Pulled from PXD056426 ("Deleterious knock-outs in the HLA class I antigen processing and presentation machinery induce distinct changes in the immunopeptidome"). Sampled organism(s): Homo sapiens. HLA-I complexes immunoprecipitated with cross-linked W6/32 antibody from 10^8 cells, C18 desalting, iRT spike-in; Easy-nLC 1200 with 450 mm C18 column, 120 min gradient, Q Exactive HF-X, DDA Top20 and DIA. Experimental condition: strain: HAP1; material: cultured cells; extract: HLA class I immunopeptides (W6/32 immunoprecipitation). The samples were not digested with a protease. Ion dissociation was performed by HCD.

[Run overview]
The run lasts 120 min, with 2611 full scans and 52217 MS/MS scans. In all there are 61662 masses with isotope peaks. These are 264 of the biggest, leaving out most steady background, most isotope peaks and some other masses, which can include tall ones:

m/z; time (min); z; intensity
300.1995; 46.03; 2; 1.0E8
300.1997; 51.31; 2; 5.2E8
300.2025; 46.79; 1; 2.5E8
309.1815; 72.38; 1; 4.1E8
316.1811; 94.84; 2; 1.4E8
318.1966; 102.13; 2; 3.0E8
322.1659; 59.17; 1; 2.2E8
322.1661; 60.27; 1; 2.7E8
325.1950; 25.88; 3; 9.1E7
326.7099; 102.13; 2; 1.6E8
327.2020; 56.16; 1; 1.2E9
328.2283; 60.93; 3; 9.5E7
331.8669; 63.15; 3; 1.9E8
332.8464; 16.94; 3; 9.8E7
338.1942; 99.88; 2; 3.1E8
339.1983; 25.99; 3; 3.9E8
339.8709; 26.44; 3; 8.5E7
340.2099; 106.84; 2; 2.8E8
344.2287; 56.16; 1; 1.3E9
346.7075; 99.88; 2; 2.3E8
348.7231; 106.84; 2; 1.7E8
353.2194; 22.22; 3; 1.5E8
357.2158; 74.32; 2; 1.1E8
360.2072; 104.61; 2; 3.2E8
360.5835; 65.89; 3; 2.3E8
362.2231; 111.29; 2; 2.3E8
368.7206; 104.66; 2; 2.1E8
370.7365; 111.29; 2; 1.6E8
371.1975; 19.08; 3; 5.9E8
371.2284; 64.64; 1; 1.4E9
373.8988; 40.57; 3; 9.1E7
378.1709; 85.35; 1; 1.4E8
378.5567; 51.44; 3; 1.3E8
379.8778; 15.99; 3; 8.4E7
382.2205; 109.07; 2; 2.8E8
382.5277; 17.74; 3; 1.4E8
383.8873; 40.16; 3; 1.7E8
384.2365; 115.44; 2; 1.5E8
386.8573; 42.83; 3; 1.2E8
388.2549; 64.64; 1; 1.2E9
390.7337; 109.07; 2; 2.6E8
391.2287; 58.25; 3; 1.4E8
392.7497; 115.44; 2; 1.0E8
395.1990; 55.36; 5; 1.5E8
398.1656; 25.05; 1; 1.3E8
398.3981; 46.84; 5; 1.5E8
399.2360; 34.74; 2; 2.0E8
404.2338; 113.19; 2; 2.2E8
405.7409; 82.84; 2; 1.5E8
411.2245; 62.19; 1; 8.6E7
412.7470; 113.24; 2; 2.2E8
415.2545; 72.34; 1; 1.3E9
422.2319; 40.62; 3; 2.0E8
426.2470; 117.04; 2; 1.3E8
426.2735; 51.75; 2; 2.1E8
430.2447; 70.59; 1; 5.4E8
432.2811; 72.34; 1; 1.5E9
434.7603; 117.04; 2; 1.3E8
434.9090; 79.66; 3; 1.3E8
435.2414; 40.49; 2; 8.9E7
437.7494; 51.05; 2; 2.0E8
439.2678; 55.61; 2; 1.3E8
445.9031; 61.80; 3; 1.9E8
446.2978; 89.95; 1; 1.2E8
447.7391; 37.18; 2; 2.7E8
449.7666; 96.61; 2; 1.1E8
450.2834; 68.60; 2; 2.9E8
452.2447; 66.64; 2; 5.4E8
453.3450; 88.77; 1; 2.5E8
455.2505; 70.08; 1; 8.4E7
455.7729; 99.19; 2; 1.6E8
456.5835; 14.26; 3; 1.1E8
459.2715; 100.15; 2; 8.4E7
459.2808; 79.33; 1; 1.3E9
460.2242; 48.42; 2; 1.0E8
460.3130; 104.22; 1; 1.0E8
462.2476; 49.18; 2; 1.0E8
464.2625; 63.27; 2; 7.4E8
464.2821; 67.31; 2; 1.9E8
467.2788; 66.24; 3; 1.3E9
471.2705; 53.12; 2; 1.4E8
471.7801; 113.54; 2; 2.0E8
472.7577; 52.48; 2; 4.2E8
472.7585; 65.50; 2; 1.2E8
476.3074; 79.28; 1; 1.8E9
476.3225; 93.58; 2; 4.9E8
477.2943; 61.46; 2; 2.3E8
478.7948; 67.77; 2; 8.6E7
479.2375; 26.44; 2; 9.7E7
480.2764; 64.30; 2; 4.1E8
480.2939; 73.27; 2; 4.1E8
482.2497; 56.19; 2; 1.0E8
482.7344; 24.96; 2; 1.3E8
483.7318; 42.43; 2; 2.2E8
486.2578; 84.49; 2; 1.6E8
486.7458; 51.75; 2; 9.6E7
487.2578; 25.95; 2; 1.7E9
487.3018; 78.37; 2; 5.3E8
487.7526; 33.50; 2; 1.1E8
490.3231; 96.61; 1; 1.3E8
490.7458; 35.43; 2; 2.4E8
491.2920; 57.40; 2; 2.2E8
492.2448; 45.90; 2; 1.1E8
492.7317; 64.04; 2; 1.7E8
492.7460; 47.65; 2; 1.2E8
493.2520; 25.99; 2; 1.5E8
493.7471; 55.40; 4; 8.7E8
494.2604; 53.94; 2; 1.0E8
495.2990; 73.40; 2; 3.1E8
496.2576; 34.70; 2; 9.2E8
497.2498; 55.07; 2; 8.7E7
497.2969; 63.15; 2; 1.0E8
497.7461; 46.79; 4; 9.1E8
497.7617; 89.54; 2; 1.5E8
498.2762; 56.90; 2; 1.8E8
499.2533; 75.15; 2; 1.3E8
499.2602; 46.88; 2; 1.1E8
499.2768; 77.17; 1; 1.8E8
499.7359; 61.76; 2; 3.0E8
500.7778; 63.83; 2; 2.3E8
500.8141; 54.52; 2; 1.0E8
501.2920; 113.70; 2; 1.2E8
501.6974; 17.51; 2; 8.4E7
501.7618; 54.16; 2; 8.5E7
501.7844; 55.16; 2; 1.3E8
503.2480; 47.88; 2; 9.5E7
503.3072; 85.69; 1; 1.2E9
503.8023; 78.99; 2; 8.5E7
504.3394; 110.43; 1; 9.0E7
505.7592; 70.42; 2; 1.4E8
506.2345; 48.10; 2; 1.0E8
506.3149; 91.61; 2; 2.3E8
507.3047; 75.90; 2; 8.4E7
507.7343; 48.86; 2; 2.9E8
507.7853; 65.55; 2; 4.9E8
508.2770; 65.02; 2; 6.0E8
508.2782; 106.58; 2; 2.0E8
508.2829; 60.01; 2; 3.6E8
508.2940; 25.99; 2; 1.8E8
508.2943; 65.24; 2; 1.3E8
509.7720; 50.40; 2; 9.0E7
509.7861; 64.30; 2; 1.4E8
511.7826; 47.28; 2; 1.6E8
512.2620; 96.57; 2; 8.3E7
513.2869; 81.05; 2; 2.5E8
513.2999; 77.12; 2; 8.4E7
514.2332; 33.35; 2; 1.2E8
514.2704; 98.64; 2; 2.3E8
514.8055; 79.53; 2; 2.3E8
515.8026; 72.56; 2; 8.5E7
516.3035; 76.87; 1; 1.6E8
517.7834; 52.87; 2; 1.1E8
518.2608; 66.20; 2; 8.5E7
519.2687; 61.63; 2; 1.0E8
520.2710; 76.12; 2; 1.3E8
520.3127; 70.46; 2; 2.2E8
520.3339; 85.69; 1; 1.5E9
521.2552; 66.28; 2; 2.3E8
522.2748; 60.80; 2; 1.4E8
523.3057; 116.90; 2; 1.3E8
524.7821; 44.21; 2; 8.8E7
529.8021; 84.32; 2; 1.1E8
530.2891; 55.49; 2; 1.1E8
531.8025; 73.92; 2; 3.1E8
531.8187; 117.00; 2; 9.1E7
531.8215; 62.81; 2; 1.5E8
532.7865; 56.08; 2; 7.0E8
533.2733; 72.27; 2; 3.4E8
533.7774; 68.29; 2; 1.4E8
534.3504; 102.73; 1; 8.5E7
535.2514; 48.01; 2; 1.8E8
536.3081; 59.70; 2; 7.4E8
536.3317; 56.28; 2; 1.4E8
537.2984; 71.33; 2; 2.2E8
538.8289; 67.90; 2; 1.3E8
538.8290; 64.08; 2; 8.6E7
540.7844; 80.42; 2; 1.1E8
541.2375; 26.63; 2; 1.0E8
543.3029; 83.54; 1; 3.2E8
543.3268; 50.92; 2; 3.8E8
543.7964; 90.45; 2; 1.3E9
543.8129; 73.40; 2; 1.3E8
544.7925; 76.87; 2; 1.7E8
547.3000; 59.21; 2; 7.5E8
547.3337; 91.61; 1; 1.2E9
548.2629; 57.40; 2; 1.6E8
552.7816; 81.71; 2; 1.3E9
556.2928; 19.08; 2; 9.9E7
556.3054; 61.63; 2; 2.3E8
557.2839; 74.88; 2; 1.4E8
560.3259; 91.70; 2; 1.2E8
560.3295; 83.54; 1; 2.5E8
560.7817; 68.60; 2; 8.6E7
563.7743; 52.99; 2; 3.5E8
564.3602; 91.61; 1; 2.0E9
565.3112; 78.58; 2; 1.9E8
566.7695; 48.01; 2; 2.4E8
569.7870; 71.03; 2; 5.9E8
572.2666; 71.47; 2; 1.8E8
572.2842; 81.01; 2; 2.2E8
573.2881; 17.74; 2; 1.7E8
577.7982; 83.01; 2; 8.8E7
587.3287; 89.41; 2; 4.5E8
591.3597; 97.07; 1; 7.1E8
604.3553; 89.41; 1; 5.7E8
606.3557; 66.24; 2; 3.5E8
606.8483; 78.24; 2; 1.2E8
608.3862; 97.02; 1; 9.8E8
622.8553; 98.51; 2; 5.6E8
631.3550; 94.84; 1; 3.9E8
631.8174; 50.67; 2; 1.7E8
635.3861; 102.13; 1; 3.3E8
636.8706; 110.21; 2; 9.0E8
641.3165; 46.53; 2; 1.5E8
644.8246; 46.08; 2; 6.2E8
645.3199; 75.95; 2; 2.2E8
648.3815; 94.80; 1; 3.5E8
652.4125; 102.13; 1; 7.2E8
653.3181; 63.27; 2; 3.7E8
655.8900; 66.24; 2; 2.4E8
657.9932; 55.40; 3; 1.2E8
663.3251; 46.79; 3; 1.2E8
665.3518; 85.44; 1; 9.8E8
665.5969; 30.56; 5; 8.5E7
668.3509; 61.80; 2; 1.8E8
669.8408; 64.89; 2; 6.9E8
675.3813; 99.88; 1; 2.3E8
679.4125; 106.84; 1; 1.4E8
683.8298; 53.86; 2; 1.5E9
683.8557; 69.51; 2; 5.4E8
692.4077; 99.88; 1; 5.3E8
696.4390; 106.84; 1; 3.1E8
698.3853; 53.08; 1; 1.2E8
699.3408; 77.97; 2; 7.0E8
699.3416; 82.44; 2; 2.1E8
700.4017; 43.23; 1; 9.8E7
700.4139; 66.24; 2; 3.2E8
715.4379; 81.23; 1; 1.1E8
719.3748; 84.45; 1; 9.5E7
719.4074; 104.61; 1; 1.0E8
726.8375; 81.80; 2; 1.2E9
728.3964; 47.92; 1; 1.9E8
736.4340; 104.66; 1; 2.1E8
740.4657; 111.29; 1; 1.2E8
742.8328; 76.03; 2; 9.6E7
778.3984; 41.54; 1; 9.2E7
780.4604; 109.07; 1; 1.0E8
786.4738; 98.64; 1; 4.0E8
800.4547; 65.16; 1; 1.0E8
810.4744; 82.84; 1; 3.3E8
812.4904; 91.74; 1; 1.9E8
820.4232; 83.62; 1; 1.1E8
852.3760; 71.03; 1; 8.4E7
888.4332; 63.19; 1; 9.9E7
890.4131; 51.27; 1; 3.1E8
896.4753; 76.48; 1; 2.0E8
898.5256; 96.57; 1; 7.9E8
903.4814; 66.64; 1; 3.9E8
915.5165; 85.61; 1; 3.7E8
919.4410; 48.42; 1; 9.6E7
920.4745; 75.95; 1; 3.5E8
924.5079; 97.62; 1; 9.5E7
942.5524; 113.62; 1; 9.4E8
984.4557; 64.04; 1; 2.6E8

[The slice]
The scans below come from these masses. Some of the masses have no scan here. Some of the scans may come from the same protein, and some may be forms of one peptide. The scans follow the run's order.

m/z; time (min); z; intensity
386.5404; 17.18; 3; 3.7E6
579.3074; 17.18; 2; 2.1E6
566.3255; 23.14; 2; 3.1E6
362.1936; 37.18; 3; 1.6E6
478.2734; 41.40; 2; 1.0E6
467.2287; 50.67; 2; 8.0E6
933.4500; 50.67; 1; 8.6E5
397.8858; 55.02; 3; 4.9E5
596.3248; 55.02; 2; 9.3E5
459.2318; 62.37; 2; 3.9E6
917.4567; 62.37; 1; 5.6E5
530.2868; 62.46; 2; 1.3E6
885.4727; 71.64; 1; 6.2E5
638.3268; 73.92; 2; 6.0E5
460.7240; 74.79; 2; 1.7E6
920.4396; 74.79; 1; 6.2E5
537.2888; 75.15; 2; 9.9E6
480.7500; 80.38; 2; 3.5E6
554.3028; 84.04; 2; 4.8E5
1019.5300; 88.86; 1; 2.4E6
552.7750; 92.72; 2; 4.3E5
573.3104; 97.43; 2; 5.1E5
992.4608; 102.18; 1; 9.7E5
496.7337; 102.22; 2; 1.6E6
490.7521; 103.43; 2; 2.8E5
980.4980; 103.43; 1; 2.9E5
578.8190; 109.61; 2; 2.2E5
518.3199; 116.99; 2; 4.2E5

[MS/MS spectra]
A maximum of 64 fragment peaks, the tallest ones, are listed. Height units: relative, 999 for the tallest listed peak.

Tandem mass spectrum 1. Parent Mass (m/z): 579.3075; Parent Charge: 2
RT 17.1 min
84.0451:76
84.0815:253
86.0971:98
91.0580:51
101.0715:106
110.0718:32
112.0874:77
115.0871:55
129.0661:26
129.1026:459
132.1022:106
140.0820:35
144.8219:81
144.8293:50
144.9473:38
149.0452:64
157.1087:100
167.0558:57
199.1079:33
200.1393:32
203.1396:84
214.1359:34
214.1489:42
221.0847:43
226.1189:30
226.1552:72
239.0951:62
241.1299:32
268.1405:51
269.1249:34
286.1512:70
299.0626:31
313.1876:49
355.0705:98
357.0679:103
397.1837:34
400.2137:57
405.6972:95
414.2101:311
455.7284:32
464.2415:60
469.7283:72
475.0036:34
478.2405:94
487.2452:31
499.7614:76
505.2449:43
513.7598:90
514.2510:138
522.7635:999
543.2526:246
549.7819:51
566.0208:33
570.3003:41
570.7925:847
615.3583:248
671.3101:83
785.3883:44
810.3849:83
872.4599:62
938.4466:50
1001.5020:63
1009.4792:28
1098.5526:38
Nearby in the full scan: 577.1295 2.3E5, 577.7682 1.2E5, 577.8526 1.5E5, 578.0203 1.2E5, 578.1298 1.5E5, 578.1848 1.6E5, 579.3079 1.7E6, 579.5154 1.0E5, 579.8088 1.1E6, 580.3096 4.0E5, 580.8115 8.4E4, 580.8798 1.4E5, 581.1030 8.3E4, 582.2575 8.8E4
Annotation:
  132.1022 y1 +L
  203.1396 y2 +A
  615.3583 y5 +QRQ
  872.4599 y7 +QE
  1001.5020 y8 +E
  286.1512 b2 +RE
  414.2101 b3 +Q
  543.2526 b4 +E
  671.3101 b5 +Q
  478.2405 b7++ +RQ
  513.7598 b8++ +A
  313.1876 y3-H2O
  268.1405 b2-H2O
  269.1249 b2-NH3
  397.1837 b3-NH3
  810.3849 b6-NH3
  405.6972 b6-NH3++
  938.4466 b7-NH3
  469.7283 b7-NH3++
  1009.4792 b8-NH3
  505.2449 b8-NH3++
  570.3003 precursor-H2O++
  570.7925 precursor-NH3++
  84.0451 imm. E-H2O
  86.0971 imm. L/I
  101.0715 imm. Q
  112.0874 imm. R-NH3
Likeliest peptide: REQEQRQAL
ID confidence: very high
Runners-up: none found
Protein: Small ribosomal subunit protein mS26 (MRPS26, Q9BYN8)

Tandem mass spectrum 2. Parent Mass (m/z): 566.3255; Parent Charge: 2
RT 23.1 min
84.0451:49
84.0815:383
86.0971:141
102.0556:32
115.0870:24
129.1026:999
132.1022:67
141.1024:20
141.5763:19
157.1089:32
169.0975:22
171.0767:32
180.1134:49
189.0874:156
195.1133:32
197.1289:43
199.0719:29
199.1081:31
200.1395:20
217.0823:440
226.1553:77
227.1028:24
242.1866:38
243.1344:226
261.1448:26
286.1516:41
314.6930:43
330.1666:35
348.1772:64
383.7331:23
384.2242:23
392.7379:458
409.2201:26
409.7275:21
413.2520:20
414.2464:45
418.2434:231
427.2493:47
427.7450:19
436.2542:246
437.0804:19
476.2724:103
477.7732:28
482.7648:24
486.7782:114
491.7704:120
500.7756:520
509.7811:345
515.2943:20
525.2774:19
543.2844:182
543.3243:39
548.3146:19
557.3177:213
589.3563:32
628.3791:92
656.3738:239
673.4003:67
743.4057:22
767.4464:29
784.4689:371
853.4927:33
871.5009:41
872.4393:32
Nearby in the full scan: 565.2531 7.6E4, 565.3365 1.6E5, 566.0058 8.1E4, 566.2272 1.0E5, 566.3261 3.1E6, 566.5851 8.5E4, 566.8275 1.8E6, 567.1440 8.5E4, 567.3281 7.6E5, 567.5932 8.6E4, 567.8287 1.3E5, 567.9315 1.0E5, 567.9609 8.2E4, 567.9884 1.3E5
Annotation:
  132.1022 y1 +L
  261.1448 y2 +E
  348.1772 y3 +S
  476.2724 y4 +K
  589.3563 y5 +I
  286.1516 b2 +RE
  414.2464 b3 +K
  543.2844 b4 +E
  656.3738 b5 +I
  784.4689 b6 +K
  392.7379 b6++
  871.5009 b7 +S
  436.2542 b7++
  500.7756 b8++ +E
  243.1344 y2-H2O
  330.1666 y3-H2O
  525.2774 b4-H2O
  767.4464 b6-NH3
  383.7331 b6-H2O++
  384.2242 b6-NH3++
  853.4927 b7-H2O
  427.2493 b7-H2O++
  427.7450 b7-NH3++
  491.7704 b8-H2O++
  515.2943 a4
  628.3791 a5
  557.3177 precursor-H2O++
  189.0874 int(SE-CO)
  199.0719 int(SE-H2O)
  217.0823 int(SE)
  242.1866 int(IK)
  84.0451 imm. E-H2O
  84.0815 imm. K-NH3
  86.0971 imm. L/I
  102.0556 imm. E
Likeliest peptide: REKEIKSEL
ID confidence: very high
Runners-up: none found
Protein: DNA-dependent protein kinase catalytic subunit (PRKDC, P78527)

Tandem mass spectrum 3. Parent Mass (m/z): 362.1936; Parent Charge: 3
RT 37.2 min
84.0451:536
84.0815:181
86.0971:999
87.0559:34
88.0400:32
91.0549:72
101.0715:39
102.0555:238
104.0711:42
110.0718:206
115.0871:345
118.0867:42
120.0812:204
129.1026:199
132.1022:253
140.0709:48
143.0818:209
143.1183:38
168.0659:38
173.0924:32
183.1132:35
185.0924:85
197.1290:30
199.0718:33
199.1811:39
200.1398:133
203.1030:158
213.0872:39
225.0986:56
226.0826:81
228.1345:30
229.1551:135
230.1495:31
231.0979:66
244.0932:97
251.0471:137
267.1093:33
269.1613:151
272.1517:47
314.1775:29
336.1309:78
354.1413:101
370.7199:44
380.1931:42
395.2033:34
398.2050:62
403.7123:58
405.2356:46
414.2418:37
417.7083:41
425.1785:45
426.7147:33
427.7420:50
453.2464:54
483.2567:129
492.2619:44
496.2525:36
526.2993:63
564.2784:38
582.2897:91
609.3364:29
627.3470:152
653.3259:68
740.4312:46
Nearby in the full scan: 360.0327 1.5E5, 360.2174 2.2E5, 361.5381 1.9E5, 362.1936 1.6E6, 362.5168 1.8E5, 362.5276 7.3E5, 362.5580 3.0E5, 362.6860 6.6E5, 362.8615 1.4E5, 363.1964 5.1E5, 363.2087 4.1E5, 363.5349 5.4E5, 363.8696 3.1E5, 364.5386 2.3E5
Annotation:
  132.1022 y1 +L
  269.1613 y2 +H
  398.2050 y3 +E
  526.2993 y4 +K
  627.3470 y5 +T
  314.1775 y5++
  740.4312 y6 +L
  370.7199 y6++
  427.7420 y7++ +N
  492.2619 y8++ +E
  231.0979 b2 +TE
  380.1931 y3-H2O
  609.3364 y5-H2O
  483.2567 y8-H2O++
  213.0872 b2-H2O
  203.1030 a2
  395.2033 int(KEH)
  496.2525 int(TKEH)
  84.0451 imm. E-H2O
  84.0815 imm. K-NH3
  86.0971 imm. L/I
  87.0559 imm. N
  102.0555 imm. E
  110.0718 imm. H
Likeliest peptide: TENLTKEHL
ID confidence: very high
Runners-up: none found
Protein: Desmoplakin (DSP, P15924)

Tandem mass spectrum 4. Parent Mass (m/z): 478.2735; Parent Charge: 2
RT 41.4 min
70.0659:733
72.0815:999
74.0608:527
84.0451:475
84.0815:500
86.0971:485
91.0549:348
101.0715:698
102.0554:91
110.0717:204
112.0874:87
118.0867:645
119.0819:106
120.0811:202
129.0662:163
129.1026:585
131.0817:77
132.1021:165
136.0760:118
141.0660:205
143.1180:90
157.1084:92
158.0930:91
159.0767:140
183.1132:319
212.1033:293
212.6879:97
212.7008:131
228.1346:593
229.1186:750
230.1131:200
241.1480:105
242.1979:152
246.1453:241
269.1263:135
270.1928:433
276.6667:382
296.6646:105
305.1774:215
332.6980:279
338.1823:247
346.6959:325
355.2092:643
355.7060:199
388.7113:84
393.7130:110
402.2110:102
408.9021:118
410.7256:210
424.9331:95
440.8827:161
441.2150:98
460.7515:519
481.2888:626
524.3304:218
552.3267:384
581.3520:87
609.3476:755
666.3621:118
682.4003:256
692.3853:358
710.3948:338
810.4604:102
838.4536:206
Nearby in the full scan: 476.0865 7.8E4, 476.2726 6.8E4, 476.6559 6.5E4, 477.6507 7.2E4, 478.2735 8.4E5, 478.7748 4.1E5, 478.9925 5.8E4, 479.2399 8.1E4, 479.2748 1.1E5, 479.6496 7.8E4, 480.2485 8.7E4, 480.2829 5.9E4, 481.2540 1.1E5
Annotation:
  118.0867 y1 +V
  246.1453 y2 +Q
  270.1928 b2 +RL
  481.2888 b4 +PN
  241.1480 b4++
  552.3267 b5 +A
  276.6667 b5++
  609.3476 b6 +G
  305.1774 b6++
  710.3948 b7 +T
  838.4536 b8 +Q
  228.1346 y2-H2O
  229.1186 y2-NH3
  296.6646 b6-NH3++
  692.3853 b7-H2O
  346.6959 b7-H2O++
  410.7256 b8-H2O++
  242.1979 a2
  524.3304 a5
  581.3520 a6
  682.4003 a7
  810.4604 a8
  129.0662 int(AG)
  131.0817 int(GT-CO)
  141.0660 int(GT-H2O)
  159.0767 int(GT)
  212.1033 int(PN)
  230.1131 int(TQ)
  70.0659 imm. P
  72.0815 imm. V
  74.0608 imm. T
  84.0451 imm. Q-NH3
  86.0971 imm. L/I
  101.0715 imm. Q
  112.0874 imm. R-NH3
Likeliest peptide: RLPNAGTQV
ID confidence: very high
Runners-up: none found
Protein: Integrin alpha-6 (ITGA6, P23229)

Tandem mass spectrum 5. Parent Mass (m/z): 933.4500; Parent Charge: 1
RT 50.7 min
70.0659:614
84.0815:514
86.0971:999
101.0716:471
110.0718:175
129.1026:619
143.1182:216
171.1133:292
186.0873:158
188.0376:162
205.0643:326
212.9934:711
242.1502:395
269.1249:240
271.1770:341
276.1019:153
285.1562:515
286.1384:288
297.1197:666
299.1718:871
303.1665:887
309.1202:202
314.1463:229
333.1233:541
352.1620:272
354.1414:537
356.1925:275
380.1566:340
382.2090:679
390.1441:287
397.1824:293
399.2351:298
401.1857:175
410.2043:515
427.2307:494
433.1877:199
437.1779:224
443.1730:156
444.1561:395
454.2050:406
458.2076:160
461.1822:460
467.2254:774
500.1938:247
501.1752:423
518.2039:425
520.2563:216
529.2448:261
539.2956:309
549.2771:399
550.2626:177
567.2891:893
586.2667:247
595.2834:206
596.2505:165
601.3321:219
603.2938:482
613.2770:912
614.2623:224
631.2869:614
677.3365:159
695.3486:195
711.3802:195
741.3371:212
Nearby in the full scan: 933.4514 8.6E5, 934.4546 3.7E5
Annotation:
  303.1665 y3 +QGV
  601.3321 y7
  205.0643 b2 +GM[Oxidation]
  333.1233 b3 +Q
  390.1441 b4 +G
  461.1822 b5 +A
  518.2039 b6 +G
  631.2869 b7 +I
  285.1562 y3-H2O
  269.1249 b3-CH4SO
  397.1824 b5-CH4SO
  443.1730 b5-H2O
  444.1561 b5-NH3
  454.2050 b6-CH4SO
  500.1938 b6-H2O
  501.1752 b6-NH3
  567.2891 b7-CH4SO
  613.2770 b7-H2O
  614.2623 b7-NH3
  695.3486 b8-CH4SO
  741.3371 b8-H2O
  433.1877 a5
  603.2938 a7
  186.0873 int(GAG)
  242.1502 int(AGI)
  299.1718 int(GIQ)
  314.1463 int(QGAG)
  356.1925 int(GIQG)
  86.0971 imm. L/I
  101.0716 imm. Q
Likeliest peptide: GM[Oxidation]QGAGIQGV
ID confidence: very high
Runners-up: none found
Protein: Cleavage stimulation factor subunit 2 tau variant (CSTF2T, Q9H0L4)

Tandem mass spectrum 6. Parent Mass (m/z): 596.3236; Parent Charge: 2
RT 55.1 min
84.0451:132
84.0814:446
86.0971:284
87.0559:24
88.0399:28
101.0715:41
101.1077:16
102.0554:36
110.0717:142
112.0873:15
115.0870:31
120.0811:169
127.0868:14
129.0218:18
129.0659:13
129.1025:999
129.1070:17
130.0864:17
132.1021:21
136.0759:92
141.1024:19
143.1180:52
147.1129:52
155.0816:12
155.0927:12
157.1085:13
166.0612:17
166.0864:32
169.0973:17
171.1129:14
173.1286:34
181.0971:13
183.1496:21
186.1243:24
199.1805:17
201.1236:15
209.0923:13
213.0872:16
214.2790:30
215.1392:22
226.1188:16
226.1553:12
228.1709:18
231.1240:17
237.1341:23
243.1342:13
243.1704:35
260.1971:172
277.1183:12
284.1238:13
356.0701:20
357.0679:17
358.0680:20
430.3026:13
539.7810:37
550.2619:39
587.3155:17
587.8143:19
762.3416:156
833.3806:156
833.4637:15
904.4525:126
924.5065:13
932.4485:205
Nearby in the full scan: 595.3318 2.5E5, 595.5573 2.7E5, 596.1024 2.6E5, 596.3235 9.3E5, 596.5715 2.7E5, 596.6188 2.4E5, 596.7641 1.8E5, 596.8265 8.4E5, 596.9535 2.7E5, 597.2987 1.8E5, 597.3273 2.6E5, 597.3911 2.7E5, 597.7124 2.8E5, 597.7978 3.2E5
Annotation:
  132.1021 y1 +I
  260.1971 y2 +K
  430.3026 y4 +AV
  550.2619 b4
  762.3416 b6 +PD
  833.3806 b7 +A
  932.4485 b8 +V
  243.1704 y2-NH3
  904.4525 a8
  587.3155 precursor-H2O++
  587.8143 precursor-NH3++
  284.1238 int(PDA)
  84.0451 imm. E-H2O
  84.0814 imm. K-NH3
  86.0971 imm. L/I
  88.0399 imm. D
  101.1077 imm. K
  102.0554 imm. E
  112.0873 imm. R-NH3
  136.0759 imm. Y
Likeliest peptide: RETYPDAVKI
ID confidence: very high
Runners-up: none found
Protein: Non-structural maintenance of chromosomes element 1 homolog (NSMCE1, Q8WV22)

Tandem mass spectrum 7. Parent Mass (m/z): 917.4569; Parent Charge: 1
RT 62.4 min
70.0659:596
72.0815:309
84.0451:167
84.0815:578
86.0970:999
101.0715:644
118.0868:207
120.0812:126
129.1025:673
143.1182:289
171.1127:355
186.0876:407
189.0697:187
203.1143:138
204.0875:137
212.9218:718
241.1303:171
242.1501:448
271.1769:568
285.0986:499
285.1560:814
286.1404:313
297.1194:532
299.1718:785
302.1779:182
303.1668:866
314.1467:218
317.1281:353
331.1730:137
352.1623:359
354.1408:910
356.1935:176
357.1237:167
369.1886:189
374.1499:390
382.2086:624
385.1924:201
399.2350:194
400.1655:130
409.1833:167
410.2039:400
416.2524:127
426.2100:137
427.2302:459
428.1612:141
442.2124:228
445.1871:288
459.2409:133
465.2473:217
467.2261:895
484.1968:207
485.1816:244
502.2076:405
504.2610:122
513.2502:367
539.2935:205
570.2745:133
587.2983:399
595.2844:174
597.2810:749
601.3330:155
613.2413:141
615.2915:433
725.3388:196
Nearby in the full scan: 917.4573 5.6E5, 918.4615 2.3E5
Against scan 5, this peptide measures about 15.99 Da lighter. Shared peaks include scan 5's y3 and y7. Shifted by that mass: scan 5's b2 to 189.0697, b3 to 317.1281, b4 to 374.1499, b5 to 445.1871, b6 to 502.2076.
Annotation:
  118.0868 y1 +V
  303.1668 y3 +QG
  416.2524 y4 +I
  601.3330 y7 +GAG
  189.0697 b2 +GM
  317.1281 b3 +Q
  374.1499 b4 +G
  445.1871 b5 +A
  502.2076 b6 +G
  615.2915 b7 +I
  285.1560 y3-H2O
  428.1612 b5-NH3
  484.1968 b6-H2O
  485.1816 b6-NH3
  597.2810 b7-H2O
  725.3388 b8-H2O
  587.2983 a7
  186.0876 int(GAG)
  242.1501 int(AGI)
  299.1718 int(GIQ)
  314.1467 int(QGAG)
  356.1935 int(GIQG)
  72.0815 imm. V
  84.0451 imm. Q-NH3
  86.0970 imm. L/I
  101.0715 imm. Q
Likeliest peptide: GMQGAGIQGV
ID confidence: very high
Runners-up: none found
Protein: Cleavage stimulation factor subunit 2 tau variant (CSTF2T, Q9H0L4)

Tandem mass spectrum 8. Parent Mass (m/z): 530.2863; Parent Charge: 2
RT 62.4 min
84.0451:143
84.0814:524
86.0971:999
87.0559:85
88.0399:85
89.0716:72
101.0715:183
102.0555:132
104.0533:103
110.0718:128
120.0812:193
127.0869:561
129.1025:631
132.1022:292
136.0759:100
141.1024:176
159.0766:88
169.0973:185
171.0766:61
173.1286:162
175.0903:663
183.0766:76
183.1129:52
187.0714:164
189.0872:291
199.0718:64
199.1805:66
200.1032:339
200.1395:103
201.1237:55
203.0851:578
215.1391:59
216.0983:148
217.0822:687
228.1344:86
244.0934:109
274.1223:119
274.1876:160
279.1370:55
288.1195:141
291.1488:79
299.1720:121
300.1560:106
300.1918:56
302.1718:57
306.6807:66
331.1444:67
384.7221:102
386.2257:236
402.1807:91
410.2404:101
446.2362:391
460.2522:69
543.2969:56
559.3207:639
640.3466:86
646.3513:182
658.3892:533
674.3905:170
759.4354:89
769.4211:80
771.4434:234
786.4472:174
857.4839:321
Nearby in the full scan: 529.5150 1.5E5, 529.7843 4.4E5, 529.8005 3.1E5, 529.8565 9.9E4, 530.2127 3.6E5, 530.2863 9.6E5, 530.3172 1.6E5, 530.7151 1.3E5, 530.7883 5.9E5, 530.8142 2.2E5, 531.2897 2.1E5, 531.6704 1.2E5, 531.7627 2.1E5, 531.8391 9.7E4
Annotation:
  274.1876 y2 +RV
  446.2362 y4 +GD
  559.3207 y5 +I
  658.3892 y6 +V
  786.4472 y7 +Q
  857.4839 y8 +A
  203.0851 b2 +AM
  274.1223 b3 +A
  402.1807 b4 +Q
  769.4211 y7-NH3
  384.7221 y7-H2O++
  175.0903 a2
  299.1720 int(AQV)
  331.1444 int(MAQ)
  84.0451 imm. Q-NH3
  86.0971 imm. L/I
  88.0399 imm. D
  101.0715 imm. Q
  104.0533 imm. M
Likeliest peptide: AMAQVIGDRV
ID confidence: very high
Runners-up: none found
Protein: N-acylethanolamine-hydrolyzing acid amidase (NAAA, Q02083)

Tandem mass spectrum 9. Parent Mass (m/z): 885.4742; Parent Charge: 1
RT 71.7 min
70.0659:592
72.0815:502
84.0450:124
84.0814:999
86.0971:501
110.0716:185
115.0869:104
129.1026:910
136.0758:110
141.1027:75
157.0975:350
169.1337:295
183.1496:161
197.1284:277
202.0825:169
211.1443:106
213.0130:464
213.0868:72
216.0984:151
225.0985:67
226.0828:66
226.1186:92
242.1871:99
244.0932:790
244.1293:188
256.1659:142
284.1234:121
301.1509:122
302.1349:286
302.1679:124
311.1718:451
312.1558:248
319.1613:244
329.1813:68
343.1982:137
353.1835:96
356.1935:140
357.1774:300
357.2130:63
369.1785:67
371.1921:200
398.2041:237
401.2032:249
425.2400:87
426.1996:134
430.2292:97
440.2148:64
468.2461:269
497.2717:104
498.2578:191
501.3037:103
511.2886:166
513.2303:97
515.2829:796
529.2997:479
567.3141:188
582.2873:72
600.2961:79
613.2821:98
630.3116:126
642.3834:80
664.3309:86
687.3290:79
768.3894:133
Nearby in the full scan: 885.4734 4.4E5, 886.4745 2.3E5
Annotation:
  319.1613 y3 +NSV
  515.2829 y5 +PV
  630.3116 y6 +D
  157.0975 b2 +GV
  256.1659 b3 +V
  371.1921 b4 +D
  468.2461 b5 +P
  567.3141 b6 +V
  768.3894 b8 +NS
  301.1509 y3-H2O
  401.2032 y4-NH3
  497.2717 y5-H2O
  498.2578 y5-NH3
  613.2821 y6-NH3
  353.1835 b4-H2O
  664.3309 b7-NH3
  129.1026 a2
  343.1982 a4
  311.1718 int(PVN)
  312.1558 int(VDP)
  398.2041 int(PVNS)
  426.1996 int(DPVN)
  70.0659 imm. P
  72.0815 imm. V
Likeliest peptide: GVVDPVNSV
ID confidence: very high
Runners-up: none found
Protein: Desmoplakin (DSP, P15924)

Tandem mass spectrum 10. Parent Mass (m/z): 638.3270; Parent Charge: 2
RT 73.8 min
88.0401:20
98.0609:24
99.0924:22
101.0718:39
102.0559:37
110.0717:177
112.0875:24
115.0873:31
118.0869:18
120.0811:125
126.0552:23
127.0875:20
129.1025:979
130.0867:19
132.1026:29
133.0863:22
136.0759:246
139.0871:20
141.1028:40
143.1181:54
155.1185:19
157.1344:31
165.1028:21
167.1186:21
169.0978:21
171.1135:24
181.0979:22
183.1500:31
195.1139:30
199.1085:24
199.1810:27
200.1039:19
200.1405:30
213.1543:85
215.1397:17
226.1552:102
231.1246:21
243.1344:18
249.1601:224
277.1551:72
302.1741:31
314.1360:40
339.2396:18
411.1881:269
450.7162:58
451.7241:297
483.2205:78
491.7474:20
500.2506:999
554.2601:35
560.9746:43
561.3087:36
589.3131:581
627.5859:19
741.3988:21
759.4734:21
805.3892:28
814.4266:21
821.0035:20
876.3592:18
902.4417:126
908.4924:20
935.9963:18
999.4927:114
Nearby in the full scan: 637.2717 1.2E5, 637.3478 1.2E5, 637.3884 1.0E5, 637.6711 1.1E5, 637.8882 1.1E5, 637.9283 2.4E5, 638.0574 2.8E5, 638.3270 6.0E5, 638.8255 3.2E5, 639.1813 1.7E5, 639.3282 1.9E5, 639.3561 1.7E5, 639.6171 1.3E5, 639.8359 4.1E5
Annotation:
  118.0869 y1 +V
  589.3131 y5
  805.3892 y7 +TD
  902.4417 y8 +P
  451.7241 y8++
  999.4927 y9 +P
  500.2506 y9++
  277.1551 b2 +YL
  249.1601 a2
  167.1186 int(PP-CO)
  171.1135 int(PT-CO)
  181.0979 int(PT-H2O)
  195.1139 int(PP)
  199.1085 int(PT)
  314.1360 int(PTD)
  411.1881 int(PPTD)
  88.0401 imm. D
  112.0875 imm. R-NH3
  136.0759 imm. Y
Likeliest peptide: YLPPTDPRMSV
ID confidence: very high
Runners-up: none found
Protein: Matrix metalloproteinase-16 (MMP16, P51512)

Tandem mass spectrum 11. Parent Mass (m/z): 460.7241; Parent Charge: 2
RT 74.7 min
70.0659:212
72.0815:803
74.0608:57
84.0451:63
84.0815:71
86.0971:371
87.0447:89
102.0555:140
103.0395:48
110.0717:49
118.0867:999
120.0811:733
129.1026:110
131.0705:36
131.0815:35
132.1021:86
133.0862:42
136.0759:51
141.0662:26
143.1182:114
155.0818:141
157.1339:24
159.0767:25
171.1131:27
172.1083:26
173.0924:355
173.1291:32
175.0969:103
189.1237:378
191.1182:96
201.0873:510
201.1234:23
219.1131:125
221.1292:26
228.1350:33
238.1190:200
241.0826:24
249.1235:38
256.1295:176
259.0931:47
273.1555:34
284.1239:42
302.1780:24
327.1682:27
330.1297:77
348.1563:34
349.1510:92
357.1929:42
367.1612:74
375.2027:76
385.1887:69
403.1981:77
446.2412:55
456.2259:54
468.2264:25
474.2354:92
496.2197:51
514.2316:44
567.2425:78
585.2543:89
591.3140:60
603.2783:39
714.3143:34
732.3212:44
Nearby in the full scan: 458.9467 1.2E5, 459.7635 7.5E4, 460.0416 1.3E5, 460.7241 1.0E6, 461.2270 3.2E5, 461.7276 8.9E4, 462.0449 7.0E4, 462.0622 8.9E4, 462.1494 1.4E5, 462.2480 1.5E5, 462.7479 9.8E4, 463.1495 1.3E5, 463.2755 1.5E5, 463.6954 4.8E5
Annotation:
  118.0867 y1 +V
  189.1237 y2 +A
  591.3140 y6
  201.0873 b2 +AE
  330.1297 b3 +E
  585.2543 b6 +PGT
  732.3212 b7 +F
  171.1131 y2-H2O
  567.2425 b6-H2O
  714.3143 b7-H2O
  173.0924 a2
  131.0815 int(GT-CO)
  141.0662 int(GT-H2O)
  155.0818 int(PG)
  159.0767 int(GT)
  191.1182 int(FA-CO)
  219.1131 int(FA)
  221.1292 int(TF-CO)
  238.1190 int(PGT-H2O)
  241.0826 int(EE-H2O)
  249.1235 int(TF)
  256.1295 int(PGT)
  259.0931 int(EE)
  284.1239 int(EPG)
  403.1981 int(PGTF)
  474.2354 int(PGTFA)
  70.0659 imm. P
  72.0815 imm. V
  74.0608 imm. T
  84.0451 imm. E-H2O
  102.0555 imm. E
  120.0811 imm. F
Likeliest peptide: AEEPGTFAV
ID confidence: high
Runners-up: none found
Protein: Rab proteins geranylgeranyltransferase component A 1 (CHM, P24386)

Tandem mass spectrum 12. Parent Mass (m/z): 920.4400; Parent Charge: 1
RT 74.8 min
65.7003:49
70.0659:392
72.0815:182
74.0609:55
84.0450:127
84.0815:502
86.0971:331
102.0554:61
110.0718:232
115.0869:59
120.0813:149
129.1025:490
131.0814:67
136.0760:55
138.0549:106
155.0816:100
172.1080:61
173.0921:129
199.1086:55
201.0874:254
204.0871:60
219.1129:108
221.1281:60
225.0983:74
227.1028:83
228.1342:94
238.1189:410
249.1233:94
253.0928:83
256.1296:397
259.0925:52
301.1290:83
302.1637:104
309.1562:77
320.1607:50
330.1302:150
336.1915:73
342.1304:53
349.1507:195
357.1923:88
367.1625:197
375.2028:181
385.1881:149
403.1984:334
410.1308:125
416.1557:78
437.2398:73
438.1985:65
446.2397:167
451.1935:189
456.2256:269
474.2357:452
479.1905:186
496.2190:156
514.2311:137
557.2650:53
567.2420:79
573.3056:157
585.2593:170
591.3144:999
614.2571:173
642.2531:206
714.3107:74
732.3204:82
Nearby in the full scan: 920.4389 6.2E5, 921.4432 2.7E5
Same neutral mass as scan 11, at another charge and at about the same time. Shared peaks include scan 11's b2, b3, b7 and y6.
Annotation:
  336.1915 y3 +FAV
  437.2398 y4 +T
  591.3144 y6 +PG
  201.0874 b2 +AE
  330.1302 b3 +E
  732.3204 b7
  573.3056 y6-H2O
  567.2420 b6-H2O
  714.3107 b7-H2O
  173.0921 a2
  238.1189 int(PGT-H2O)
  256.1296 int(PGT)
  320.1607 int(TFA)
  403.1984 int(PGTF)
  474.2357 int(PGTFA)
  70.0659 imm. P
  72.0815 imm. V
  74.0609 imm. T
  84.0450 imm. E-H2O
  102.0554 imm. E
  120.0813 imm. F
Likeliest peptide: AEEPGTFAV
ID confidence: very high
Runners-up: none found
Protein: Rab proteins geranylgeranyltransferase component A 1 (CHM, P24386)

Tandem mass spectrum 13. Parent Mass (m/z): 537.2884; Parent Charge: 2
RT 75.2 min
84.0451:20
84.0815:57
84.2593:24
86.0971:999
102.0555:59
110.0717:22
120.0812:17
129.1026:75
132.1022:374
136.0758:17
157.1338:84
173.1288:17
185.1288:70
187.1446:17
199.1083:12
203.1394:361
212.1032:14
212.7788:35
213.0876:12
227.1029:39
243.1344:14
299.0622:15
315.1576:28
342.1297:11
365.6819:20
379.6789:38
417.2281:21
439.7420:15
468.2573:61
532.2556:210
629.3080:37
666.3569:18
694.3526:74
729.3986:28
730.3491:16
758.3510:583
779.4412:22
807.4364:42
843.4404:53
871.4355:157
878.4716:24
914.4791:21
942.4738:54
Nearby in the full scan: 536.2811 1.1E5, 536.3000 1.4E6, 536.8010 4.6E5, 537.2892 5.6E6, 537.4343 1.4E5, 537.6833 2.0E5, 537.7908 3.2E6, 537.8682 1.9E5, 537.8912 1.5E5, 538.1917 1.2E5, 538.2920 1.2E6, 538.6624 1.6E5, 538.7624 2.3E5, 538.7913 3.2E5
Annotation:
  132.1022 y1 +L
  203.1394 y2 +A
  417.2281 b3 +RIM[Oxidation]
  532.2556 b4 +D
  629.3080 b5 +P
  315.1576 b5++
  758.3510 b6 +E
  379.6789 b6++
  871.4355 b7 +I
  942.4738 b8 +A
  185.1288 y2-H2O
  468.2573 b4-CH4SO
  694.3526 b6-CH4SO
  807.4364 b7-CH4SO
  878.4716 b8-CH4SO
  843.4404 a7
  914.4791 a8
  199.1083 int(PE-CO)
  213.0876 int(DP)
  227.1029 int(PE)
  243.1344 int(EI)
  342.1297 int(DPE)
  84.0451 imm. E-H2O
  86.0971 imm. L/I
  102.0555 imm. E
Likeliest peptide: RIM[Oxidation]DPEIAL
ID confidence: very high
Runners-up: none found
Protein: Cleavage stimulation factor subunit 2 tau variant (CSTF2T, Q9H0L4)

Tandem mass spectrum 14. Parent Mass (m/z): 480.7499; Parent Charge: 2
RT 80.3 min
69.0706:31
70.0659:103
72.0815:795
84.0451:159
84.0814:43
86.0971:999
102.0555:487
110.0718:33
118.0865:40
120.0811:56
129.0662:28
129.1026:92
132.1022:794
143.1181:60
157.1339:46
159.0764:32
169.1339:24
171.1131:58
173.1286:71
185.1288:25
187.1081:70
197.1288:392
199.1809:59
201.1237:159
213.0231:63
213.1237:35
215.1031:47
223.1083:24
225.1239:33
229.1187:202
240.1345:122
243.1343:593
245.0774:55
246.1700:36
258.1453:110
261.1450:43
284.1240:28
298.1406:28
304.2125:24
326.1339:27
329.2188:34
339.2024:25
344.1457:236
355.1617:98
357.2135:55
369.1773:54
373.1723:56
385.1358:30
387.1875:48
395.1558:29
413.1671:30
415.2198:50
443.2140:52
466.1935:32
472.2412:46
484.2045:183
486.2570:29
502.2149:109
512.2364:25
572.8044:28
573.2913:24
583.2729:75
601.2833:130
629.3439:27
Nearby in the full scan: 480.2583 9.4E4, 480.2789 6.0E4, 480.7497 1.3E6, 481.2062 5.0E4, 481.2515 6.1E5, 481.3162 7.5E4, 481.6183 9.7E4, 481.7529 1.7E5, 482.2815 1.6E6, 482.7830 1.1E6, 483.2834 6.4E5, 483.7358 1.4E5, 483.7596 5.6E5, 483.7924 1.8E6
Annotation: none made
Likeliest peptide: not identified

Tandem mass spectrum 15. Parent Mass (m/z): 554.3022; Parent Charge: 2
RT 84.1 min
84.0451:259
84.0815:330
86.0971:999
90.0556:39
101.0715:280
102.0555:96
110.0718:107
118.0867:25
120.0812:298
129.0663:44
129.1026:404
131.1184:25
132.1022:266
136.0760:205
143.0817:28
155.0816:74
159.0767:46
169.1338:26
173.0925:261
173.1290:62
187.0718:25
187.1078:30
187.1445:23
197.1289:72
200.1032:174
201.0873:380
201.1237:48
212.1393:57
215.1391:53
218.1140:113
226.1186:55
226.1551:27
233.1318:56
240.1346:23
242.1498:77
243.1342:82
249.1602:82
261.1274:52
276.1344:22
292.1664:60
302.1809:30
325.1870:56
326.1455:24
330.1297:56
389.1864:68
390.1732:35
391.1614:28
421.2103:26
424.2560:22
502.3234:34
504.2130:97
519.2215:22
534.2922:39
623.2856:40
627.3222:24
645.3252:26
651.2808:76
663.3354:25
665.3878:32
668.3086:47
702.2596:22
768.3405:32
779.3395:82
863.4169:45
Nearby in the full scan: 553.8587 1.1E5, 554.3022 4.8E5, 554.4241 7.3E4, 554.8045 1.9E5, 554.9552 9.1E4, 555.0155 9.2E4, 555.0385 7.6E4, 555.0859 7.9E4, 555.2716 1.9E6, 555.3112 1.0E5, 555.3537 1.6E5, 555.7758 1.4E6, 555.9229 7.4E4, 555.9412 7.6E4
Annotation:
  132.1022 y1 +L
  502.3234 y4 +KEI
  665.3878 y5 +Y
  201.0873 b2 +AE
  330.1297 b3 +E
  863.4169 b7
  173.0925 a2
  421.2103 int(YKE)
  534.2922 int(ELYK)
  84.0451 imm. E-H2O
  84.0815 imm. K-NH3
  86.0971 imm. L/I
  102.0555 imm. E
  136.0760 imm. Y
Likeliest peptide: AEELYKEIL
ID confidence: high
Runners-up: none found
Protein: Kinesin light chain 3 (KLC3, Q6P597)

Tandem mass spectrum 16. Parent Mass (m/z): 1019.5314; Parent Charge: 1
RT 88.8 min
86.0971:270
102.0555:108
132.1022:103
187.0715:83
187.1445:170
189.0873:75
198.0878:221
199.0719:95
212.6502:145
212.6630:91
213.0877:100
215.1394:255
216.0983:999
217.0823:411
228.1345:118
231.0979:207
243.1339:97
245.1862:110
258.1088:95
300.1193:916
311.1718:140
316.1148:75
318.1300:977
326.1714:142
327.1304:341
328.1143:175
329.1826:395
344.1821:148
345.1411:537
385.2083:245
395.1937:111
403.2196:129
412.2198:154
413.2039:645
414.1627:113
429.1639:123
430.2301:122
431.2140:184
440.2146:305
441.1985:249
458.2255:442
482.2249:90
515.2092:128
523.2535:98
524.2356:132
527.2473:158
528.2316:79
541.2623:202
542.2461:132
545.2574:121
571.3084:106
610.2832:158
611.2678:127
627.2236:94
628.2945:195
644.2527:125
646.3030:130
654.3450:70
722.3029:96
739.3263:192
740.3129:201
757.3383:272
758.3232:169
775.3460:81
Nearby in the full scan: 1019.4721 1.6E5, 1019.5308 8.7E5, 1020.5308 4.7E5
Annotation:
  132.1022 y1 +L
  245.1862 y2 +L
  217.0823 b2 +SE
  318.1300 b3 +T
  431.2140 b4 +I
  545.2574 b5 +N
  646.3030 b6 +T
  775.3460 b7 +E
  571.3084 y5-H2O
  413.2039 b4-H2O
  527.2473 b5-H2O
  528.2316 b5-NH3
  628.2945 b6-H2O
  757.3383 b7-H2O
  758.3232 b7-NH3
  189.0873 a2
  403.2196 a4
  311.1718 int(TIN-H2O)
  326.1714 int(ETI-H2O)
  327.1304 int(NTE-H2O)
  329.1826 int(TIN)
  344.1821 int(ETI)
  345.1411 int(NTE)
  430.2301 int(TINT)
  458.2255 int(ETIN)
  86.0971 imm. L/I
  102.0555 imm. E
Likeliest peptide: SETINTELL
ID confidence: very high
Runners-up: none found
Protein: DNA-dependent protein kinase catalytic subunit (PRKDC, P78527)

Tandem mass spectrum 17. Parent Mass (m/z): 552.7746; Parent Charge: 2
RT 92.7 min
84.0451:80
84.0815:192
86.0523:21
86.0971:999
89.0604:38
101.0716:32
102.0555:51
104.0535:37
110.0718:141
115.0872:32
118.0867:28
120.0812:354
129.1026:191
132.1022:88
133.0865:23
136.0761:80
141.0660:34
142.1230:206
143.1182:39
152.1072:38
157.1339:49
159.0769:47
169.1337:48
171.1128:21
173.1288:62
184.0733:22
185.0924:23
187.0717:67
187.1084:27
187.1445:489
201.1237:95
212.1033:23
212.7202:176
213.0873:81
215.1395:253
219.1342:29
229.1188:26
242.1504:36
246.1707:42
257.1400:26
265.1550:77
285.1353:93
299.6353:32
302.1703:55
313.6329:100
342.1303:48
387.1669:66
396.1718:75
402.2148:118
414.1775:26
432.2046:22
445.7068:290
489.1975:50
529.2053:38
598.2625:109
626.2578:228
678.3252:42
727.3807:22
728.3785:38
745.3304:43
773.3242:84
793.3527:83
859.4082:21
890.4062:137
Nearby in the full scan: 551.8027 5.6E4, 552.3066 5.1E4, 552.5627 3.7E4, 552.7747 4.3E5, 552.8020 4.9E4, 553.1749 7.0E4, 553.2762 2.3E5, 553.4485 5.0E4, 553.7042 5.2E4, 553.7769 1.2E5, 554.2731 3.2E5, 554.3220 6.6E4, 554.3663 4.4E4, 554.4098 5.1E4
Annotation:
  118.0867 y1 +V
  265.1550 y2 +F
  402.2148 y3 +H
  678.3252 y5 +EF
  793.3527 y6 +D
  890.4062 y7 +P
  445.7068 y7++
  215.1395 b2 +IT
  187.1445 a2
  185.0924 int(PD-CO)
  213.0873 int(PD)
  257.1400 int(FH-CO)
  285.1353 int(FH)
  342.1303 int(PDE)
  414.1775 int(EFH)
  432.2046 int(FHF)
  489.1975 int(PDEF)
  529.2053 int(DEFH)
  626.2578 int(PDEFH)
  773.3242 int(PDEFHF)
  84.0451 imm. E-H2O
  86.0971 imm. L/I
  102.0555 imm. E
  110.0718 imm. H
  120.0812 imm. F
Likeliest peptide: ITPDEFHFV
ID confidence: high
Runners-up: none found
Protein: E3 ubiquitin-protein ligase TRIP12 (TRIP12, Q14669)

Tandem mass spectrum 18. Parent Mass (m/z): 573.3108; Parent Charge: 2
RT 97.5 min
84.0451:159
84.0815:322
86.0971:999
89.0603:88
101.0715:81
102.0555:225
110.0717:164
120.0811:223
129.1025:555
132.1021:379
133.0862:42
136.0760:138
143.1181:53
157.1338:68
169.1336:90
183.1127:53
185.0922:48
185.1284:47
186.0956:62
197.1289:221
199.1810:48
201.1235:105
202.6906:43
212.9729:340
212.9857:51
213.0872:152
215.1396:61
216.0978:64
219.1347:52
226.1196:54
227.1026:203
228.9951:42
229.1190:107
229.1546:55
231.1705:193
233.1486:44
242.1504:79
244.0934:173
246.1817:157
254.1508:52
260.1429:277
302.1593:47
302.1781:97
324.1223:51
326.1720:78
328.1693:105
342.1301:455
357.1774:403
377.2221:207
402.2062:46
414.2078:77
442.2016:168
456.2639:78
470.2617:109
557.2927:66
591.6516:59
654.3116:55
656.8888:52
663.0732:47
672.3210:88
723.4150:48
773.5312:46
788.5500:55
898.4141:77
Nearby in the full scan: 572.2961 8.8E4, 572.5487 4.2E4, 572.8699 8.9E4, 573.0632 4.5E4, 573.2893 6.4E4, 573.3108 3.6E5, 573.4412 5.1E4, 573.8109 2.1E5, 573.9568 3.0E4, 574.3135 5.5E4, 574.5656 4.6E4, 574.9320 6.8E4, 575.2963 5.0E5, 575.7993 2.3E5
Annotation: none made
Likeliest peptide: no peptide assigned

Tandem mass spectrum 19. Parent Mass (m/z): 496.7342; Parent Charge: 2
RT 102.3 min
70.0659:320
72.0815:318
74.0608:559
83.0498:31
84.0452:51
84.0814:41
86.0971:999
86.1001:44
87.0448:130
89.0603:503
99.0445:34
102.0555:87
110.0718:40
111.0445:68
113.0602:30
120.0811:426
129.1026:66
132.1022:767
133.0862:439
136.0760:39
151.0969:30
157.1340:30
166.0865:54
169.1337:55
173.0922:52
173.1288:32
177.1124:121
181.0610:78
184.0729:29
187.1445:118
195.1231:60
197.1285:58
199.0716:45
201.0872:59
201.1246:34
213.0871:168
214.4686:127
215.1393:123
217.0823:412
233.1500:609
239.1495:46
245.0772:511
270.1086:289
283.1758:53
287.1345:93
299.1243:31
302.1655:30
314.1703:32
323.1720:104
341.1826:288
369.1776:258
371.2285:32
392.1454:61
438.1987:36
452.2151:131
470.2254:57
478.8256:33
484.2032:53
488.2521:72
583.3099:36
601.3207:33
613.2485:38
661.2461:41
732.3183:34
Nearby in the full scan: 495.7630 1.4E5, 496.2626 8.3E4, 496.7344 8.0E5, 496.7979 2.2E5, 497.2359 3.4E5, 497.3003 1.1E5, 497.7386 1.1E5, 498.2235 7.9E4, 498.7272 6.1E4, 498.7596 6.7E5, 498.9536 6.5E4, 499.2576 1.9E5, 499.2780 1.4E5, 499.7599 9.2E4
Annotation:
  132.1022 y1 +L
  233.1500 y2 +T
  601.3207 y6
  245.0772 b2 +DE
  392.1454 b3 +F
  661.2461 b6 +PDG
  215.1393 y2-H2O
  371.2285 y4-H2O
  583.3099 y6-H2O
  217.0823 a2
  173.1288 int(VT-CO)
  201.1246 int(VT)
  213.0871 int(PD)
  270.1086 int(PDG)
  369.1776 int(PDGV)
  470.2254 int(PDGVT)
  70.0659 imm. P
  72.0815 imm. V
  74.0608 imm. T
  84.0452 imm. E-H2O
  86.0971 imm. L/I
  102.0555 imm. E
  120.0811 imm. F
Likeliest peptide: DEFPDGVTL
ID confidence: very high
Runners-up: none found
Protein: Bromodomain adjacent to zinc finger domain protein 1A (BAZ1A, Q9NRL2)

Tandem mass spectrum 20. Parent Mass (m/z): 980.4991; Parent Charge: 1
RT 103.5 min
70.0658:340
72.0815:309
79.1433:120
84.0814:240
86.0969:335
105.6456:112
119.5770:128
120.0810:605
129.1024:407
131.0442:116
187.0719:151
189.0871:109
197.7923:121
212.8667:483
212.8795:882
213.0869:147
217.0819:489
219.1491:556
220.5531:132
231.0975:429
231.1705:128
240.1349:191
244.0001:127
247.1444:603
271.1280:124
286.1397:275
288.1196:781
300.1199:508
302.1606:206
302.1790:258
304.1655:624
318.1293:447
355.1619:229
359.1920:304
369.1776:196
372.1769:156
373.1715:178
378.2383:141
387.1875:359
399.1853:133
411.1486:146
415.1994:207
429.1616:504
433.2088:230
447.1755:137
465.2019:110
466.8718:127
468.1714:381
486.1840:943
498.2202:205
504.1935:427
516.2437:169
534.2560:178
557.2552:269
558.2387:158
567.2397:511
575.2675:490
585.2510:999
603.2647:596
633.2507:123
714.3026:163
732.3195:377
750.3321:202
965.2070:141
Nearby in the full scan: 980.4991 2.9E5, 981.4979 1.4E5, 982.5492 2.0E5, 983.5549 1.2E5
Annotation:
  231.1705 y2 +VI
  378.2383 y3 +F
  217.0819 b2 +SE
  318.1293 b3 +T
  447.1755 b4 +E
  504.1935 b5 +G
  603.2647 b6 +V
  750.3321 b7 +F
  429.1616 b4-H2O
  486.1840 b5-H2O
  585.2510 b6-H2O
  732.3195 b7-H2O
  189.0871 a2
  575.2675 a6
  286.1397 int(EGV)
  288.1196 int(TEG)
  304.1655 int(GVF)
  387.1875 int(TEGV)
  433.2088 int(EGVF)
  72.0815 imm. V
  86.0969 imm. L/I
  120.0810 imm. F
Likeliest peptide: SETEGVFVI
ID confidence: very high
Runners-up: none found
Protein: DIS3-like exonuclease 1 (DIS3L, Q8TF46)

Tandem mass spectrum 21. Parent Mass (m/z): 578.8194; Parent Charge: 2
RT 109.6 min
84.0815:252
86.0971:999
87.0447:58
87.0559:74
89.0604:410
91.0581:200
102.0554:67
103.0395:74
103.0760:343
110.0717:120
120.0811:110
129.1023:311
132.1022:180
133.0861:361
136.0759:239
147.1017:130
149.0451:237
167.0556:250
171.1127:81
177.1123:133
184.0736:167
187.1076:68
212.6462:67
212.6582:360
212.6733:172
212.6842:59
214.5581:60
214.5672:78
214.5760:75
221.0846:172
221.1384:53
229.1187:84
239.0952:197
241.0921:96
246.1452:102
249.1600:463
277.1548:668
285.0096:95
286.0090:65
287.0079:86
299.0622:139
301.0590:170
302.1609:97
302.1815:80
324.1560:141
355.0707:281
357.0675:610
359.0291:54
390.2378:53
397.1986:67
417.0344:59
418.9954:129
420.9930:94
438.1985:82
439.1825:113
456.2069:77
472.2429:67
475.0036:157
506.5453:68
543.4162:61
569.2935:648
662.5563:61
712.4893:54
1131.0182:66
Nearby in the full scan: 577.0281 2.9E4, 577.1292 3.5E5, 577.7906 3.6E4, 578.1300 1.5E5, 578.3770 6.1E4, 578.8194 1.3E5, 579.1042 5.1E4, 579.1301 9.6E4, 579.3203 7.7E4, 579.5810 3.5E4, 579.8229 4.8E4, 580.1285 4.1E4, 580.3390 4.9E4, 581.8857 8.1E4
Annotation:
  132.1022 y1 +I
  246.1452 y2 +N
  472.2429 y4 +PE
  569.2935 y5 +P
  277.1548 b2 +YL
  390.2378 b3 +I
  229.1187 y2-NH3
  249.1600 a2
  324.1560 int(PPE)
  438.1985 int(PPEN)
  86.0971 imm. L/I
  87.0559 imm. N
  102.0554 imm. E
  136.0759 imm. Y
Likeliest peptide: YLIPTPPENI
ID confidence: very high
Runners-up: none found
Protein: E3 ubiquitin-protein ligase TRIP12 (TRIP12, Q14669)

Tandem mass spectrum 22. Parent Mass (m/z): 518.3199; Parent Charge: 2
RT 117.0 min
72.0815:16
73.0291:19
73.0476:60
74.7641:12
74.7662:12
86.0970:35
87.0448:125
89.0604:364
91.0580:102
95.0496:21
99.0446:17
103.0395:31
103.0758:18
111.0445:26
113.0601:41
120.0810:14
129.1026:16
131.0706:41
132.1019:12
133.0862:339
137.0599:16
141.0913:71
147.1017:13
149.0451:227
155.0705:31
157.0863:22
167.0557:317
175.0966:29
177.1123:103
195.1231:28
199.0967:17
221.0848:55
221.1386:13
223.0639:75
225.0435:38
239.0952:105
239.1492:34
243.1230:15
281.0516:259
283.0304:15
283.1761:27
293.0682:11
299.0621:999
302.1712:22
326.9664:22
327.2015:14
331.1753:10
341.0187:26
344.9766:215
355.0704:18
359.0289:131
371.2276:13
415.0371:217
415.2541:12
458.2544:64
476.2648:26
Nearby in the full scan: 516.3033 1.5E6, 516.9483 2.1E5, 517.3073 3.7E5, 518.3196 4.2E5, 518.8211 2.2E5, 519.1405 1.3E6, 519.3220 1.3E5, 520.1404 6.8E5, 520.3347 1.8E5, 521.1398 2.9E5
Annotation: none made
Likeliest peptide: not identified

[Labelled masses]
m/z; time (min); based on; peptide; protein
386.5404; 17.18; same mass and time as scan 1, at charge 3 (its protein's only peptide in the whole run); REQEQRQAL; MRPS26 (rests on one peptide)
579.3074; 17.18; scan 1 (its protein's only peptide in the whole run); REQEQRQAL; MRPS26 (rests on one peptide)
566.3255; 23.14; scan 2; REKEIKSEL; PRKDC
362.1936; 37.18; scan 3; TENLTKEHL; DSP
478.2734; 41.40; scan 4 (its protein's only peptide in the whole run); RLPNAGTQV; ITGA6 (rests on one peptide)
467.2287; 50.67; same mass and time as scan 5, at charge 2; GM[Oxidation]QGAGIQGV; CSTF2T
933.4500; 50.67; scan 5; GM[Oxidation]QGAGIQGV; CSTF2T
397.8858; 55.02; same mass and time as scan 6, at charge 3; RETYPDAVKI; NSMCE1
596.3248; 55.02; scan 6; RETYPDAVKI; NSMCE1
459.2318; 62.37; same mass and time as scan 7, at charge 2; GMQGAGIQGV; CSTF2T
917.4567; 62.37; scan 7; GMQGAGIQGV; CSTF2T
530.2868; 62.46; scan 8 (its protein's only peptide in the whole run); AMAQVIGDRV; NAAA (rests on one peptide)
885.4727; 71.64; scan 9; GVVDPVNSV; DSP
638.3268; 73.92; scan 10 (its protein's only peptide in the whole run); YLPPTDPRMSV; MMP16 (rests on one peptide)
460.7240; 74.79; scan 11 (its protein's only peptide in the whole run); AEEPGTFAV; CHM (rests on one peptide)
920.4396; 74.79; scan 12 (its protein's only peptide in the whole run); AEEPGTFAV; CHM (rests on one peptide)
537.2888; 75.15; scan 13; RIM[Oxidation]DPEIAL; CSTF2T
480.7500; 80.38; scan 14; unlabelled; -
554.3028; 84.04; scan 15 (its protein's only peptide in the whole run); AEELYKEIL; KLC3 (rests on one peptide)
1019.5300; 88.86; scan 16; SETINTELL; PRKDC
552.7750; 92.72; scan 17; ITPDEFHFV; TRIP12
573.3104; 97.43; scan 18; unlabelled; -
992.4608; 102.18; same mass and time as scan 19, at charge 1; DEFPDGVTL; BAZ1A
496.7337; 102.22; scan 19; DEFPDGVTL; BAZ1A
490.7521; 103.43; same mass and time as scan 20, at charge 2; SETEGVFVI; DIS3L
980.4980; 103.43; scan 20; SETEGVFVI; DIS3L
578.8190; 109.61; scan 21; YLIPTPPENI; TRIP12
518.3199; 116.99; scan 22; unlabelled; -

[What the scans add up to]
- Scans 2 and 16: 2 peptides of DNA-dependent protein kinase catalytic subunit (PRKDC, P78527). These scans cover residues 1564-1572 and 2753-2761 of its 4128 residues.
- Scans 3 and 9: 2 peptides of Desmoplakin (DSP, P15924). These scans cover residues 1710-1718 and 2133-2141 of its 2871 residues.
- Scans 5, 7 and 13: 2 peptides of Cleavage stimulation factor subunit 2 tau variant (CSTF2T, Q9H0L4). These scans cover residues 180-188 and 527-536 of its 616 residues.
- Scans 17 and 21: 2 peptides of E3 ubiquitin-protein ligase TRIP12 (TRIP12, Q14669). These scans cover residues 592-600 and 1453-1462 of its 1992 residues.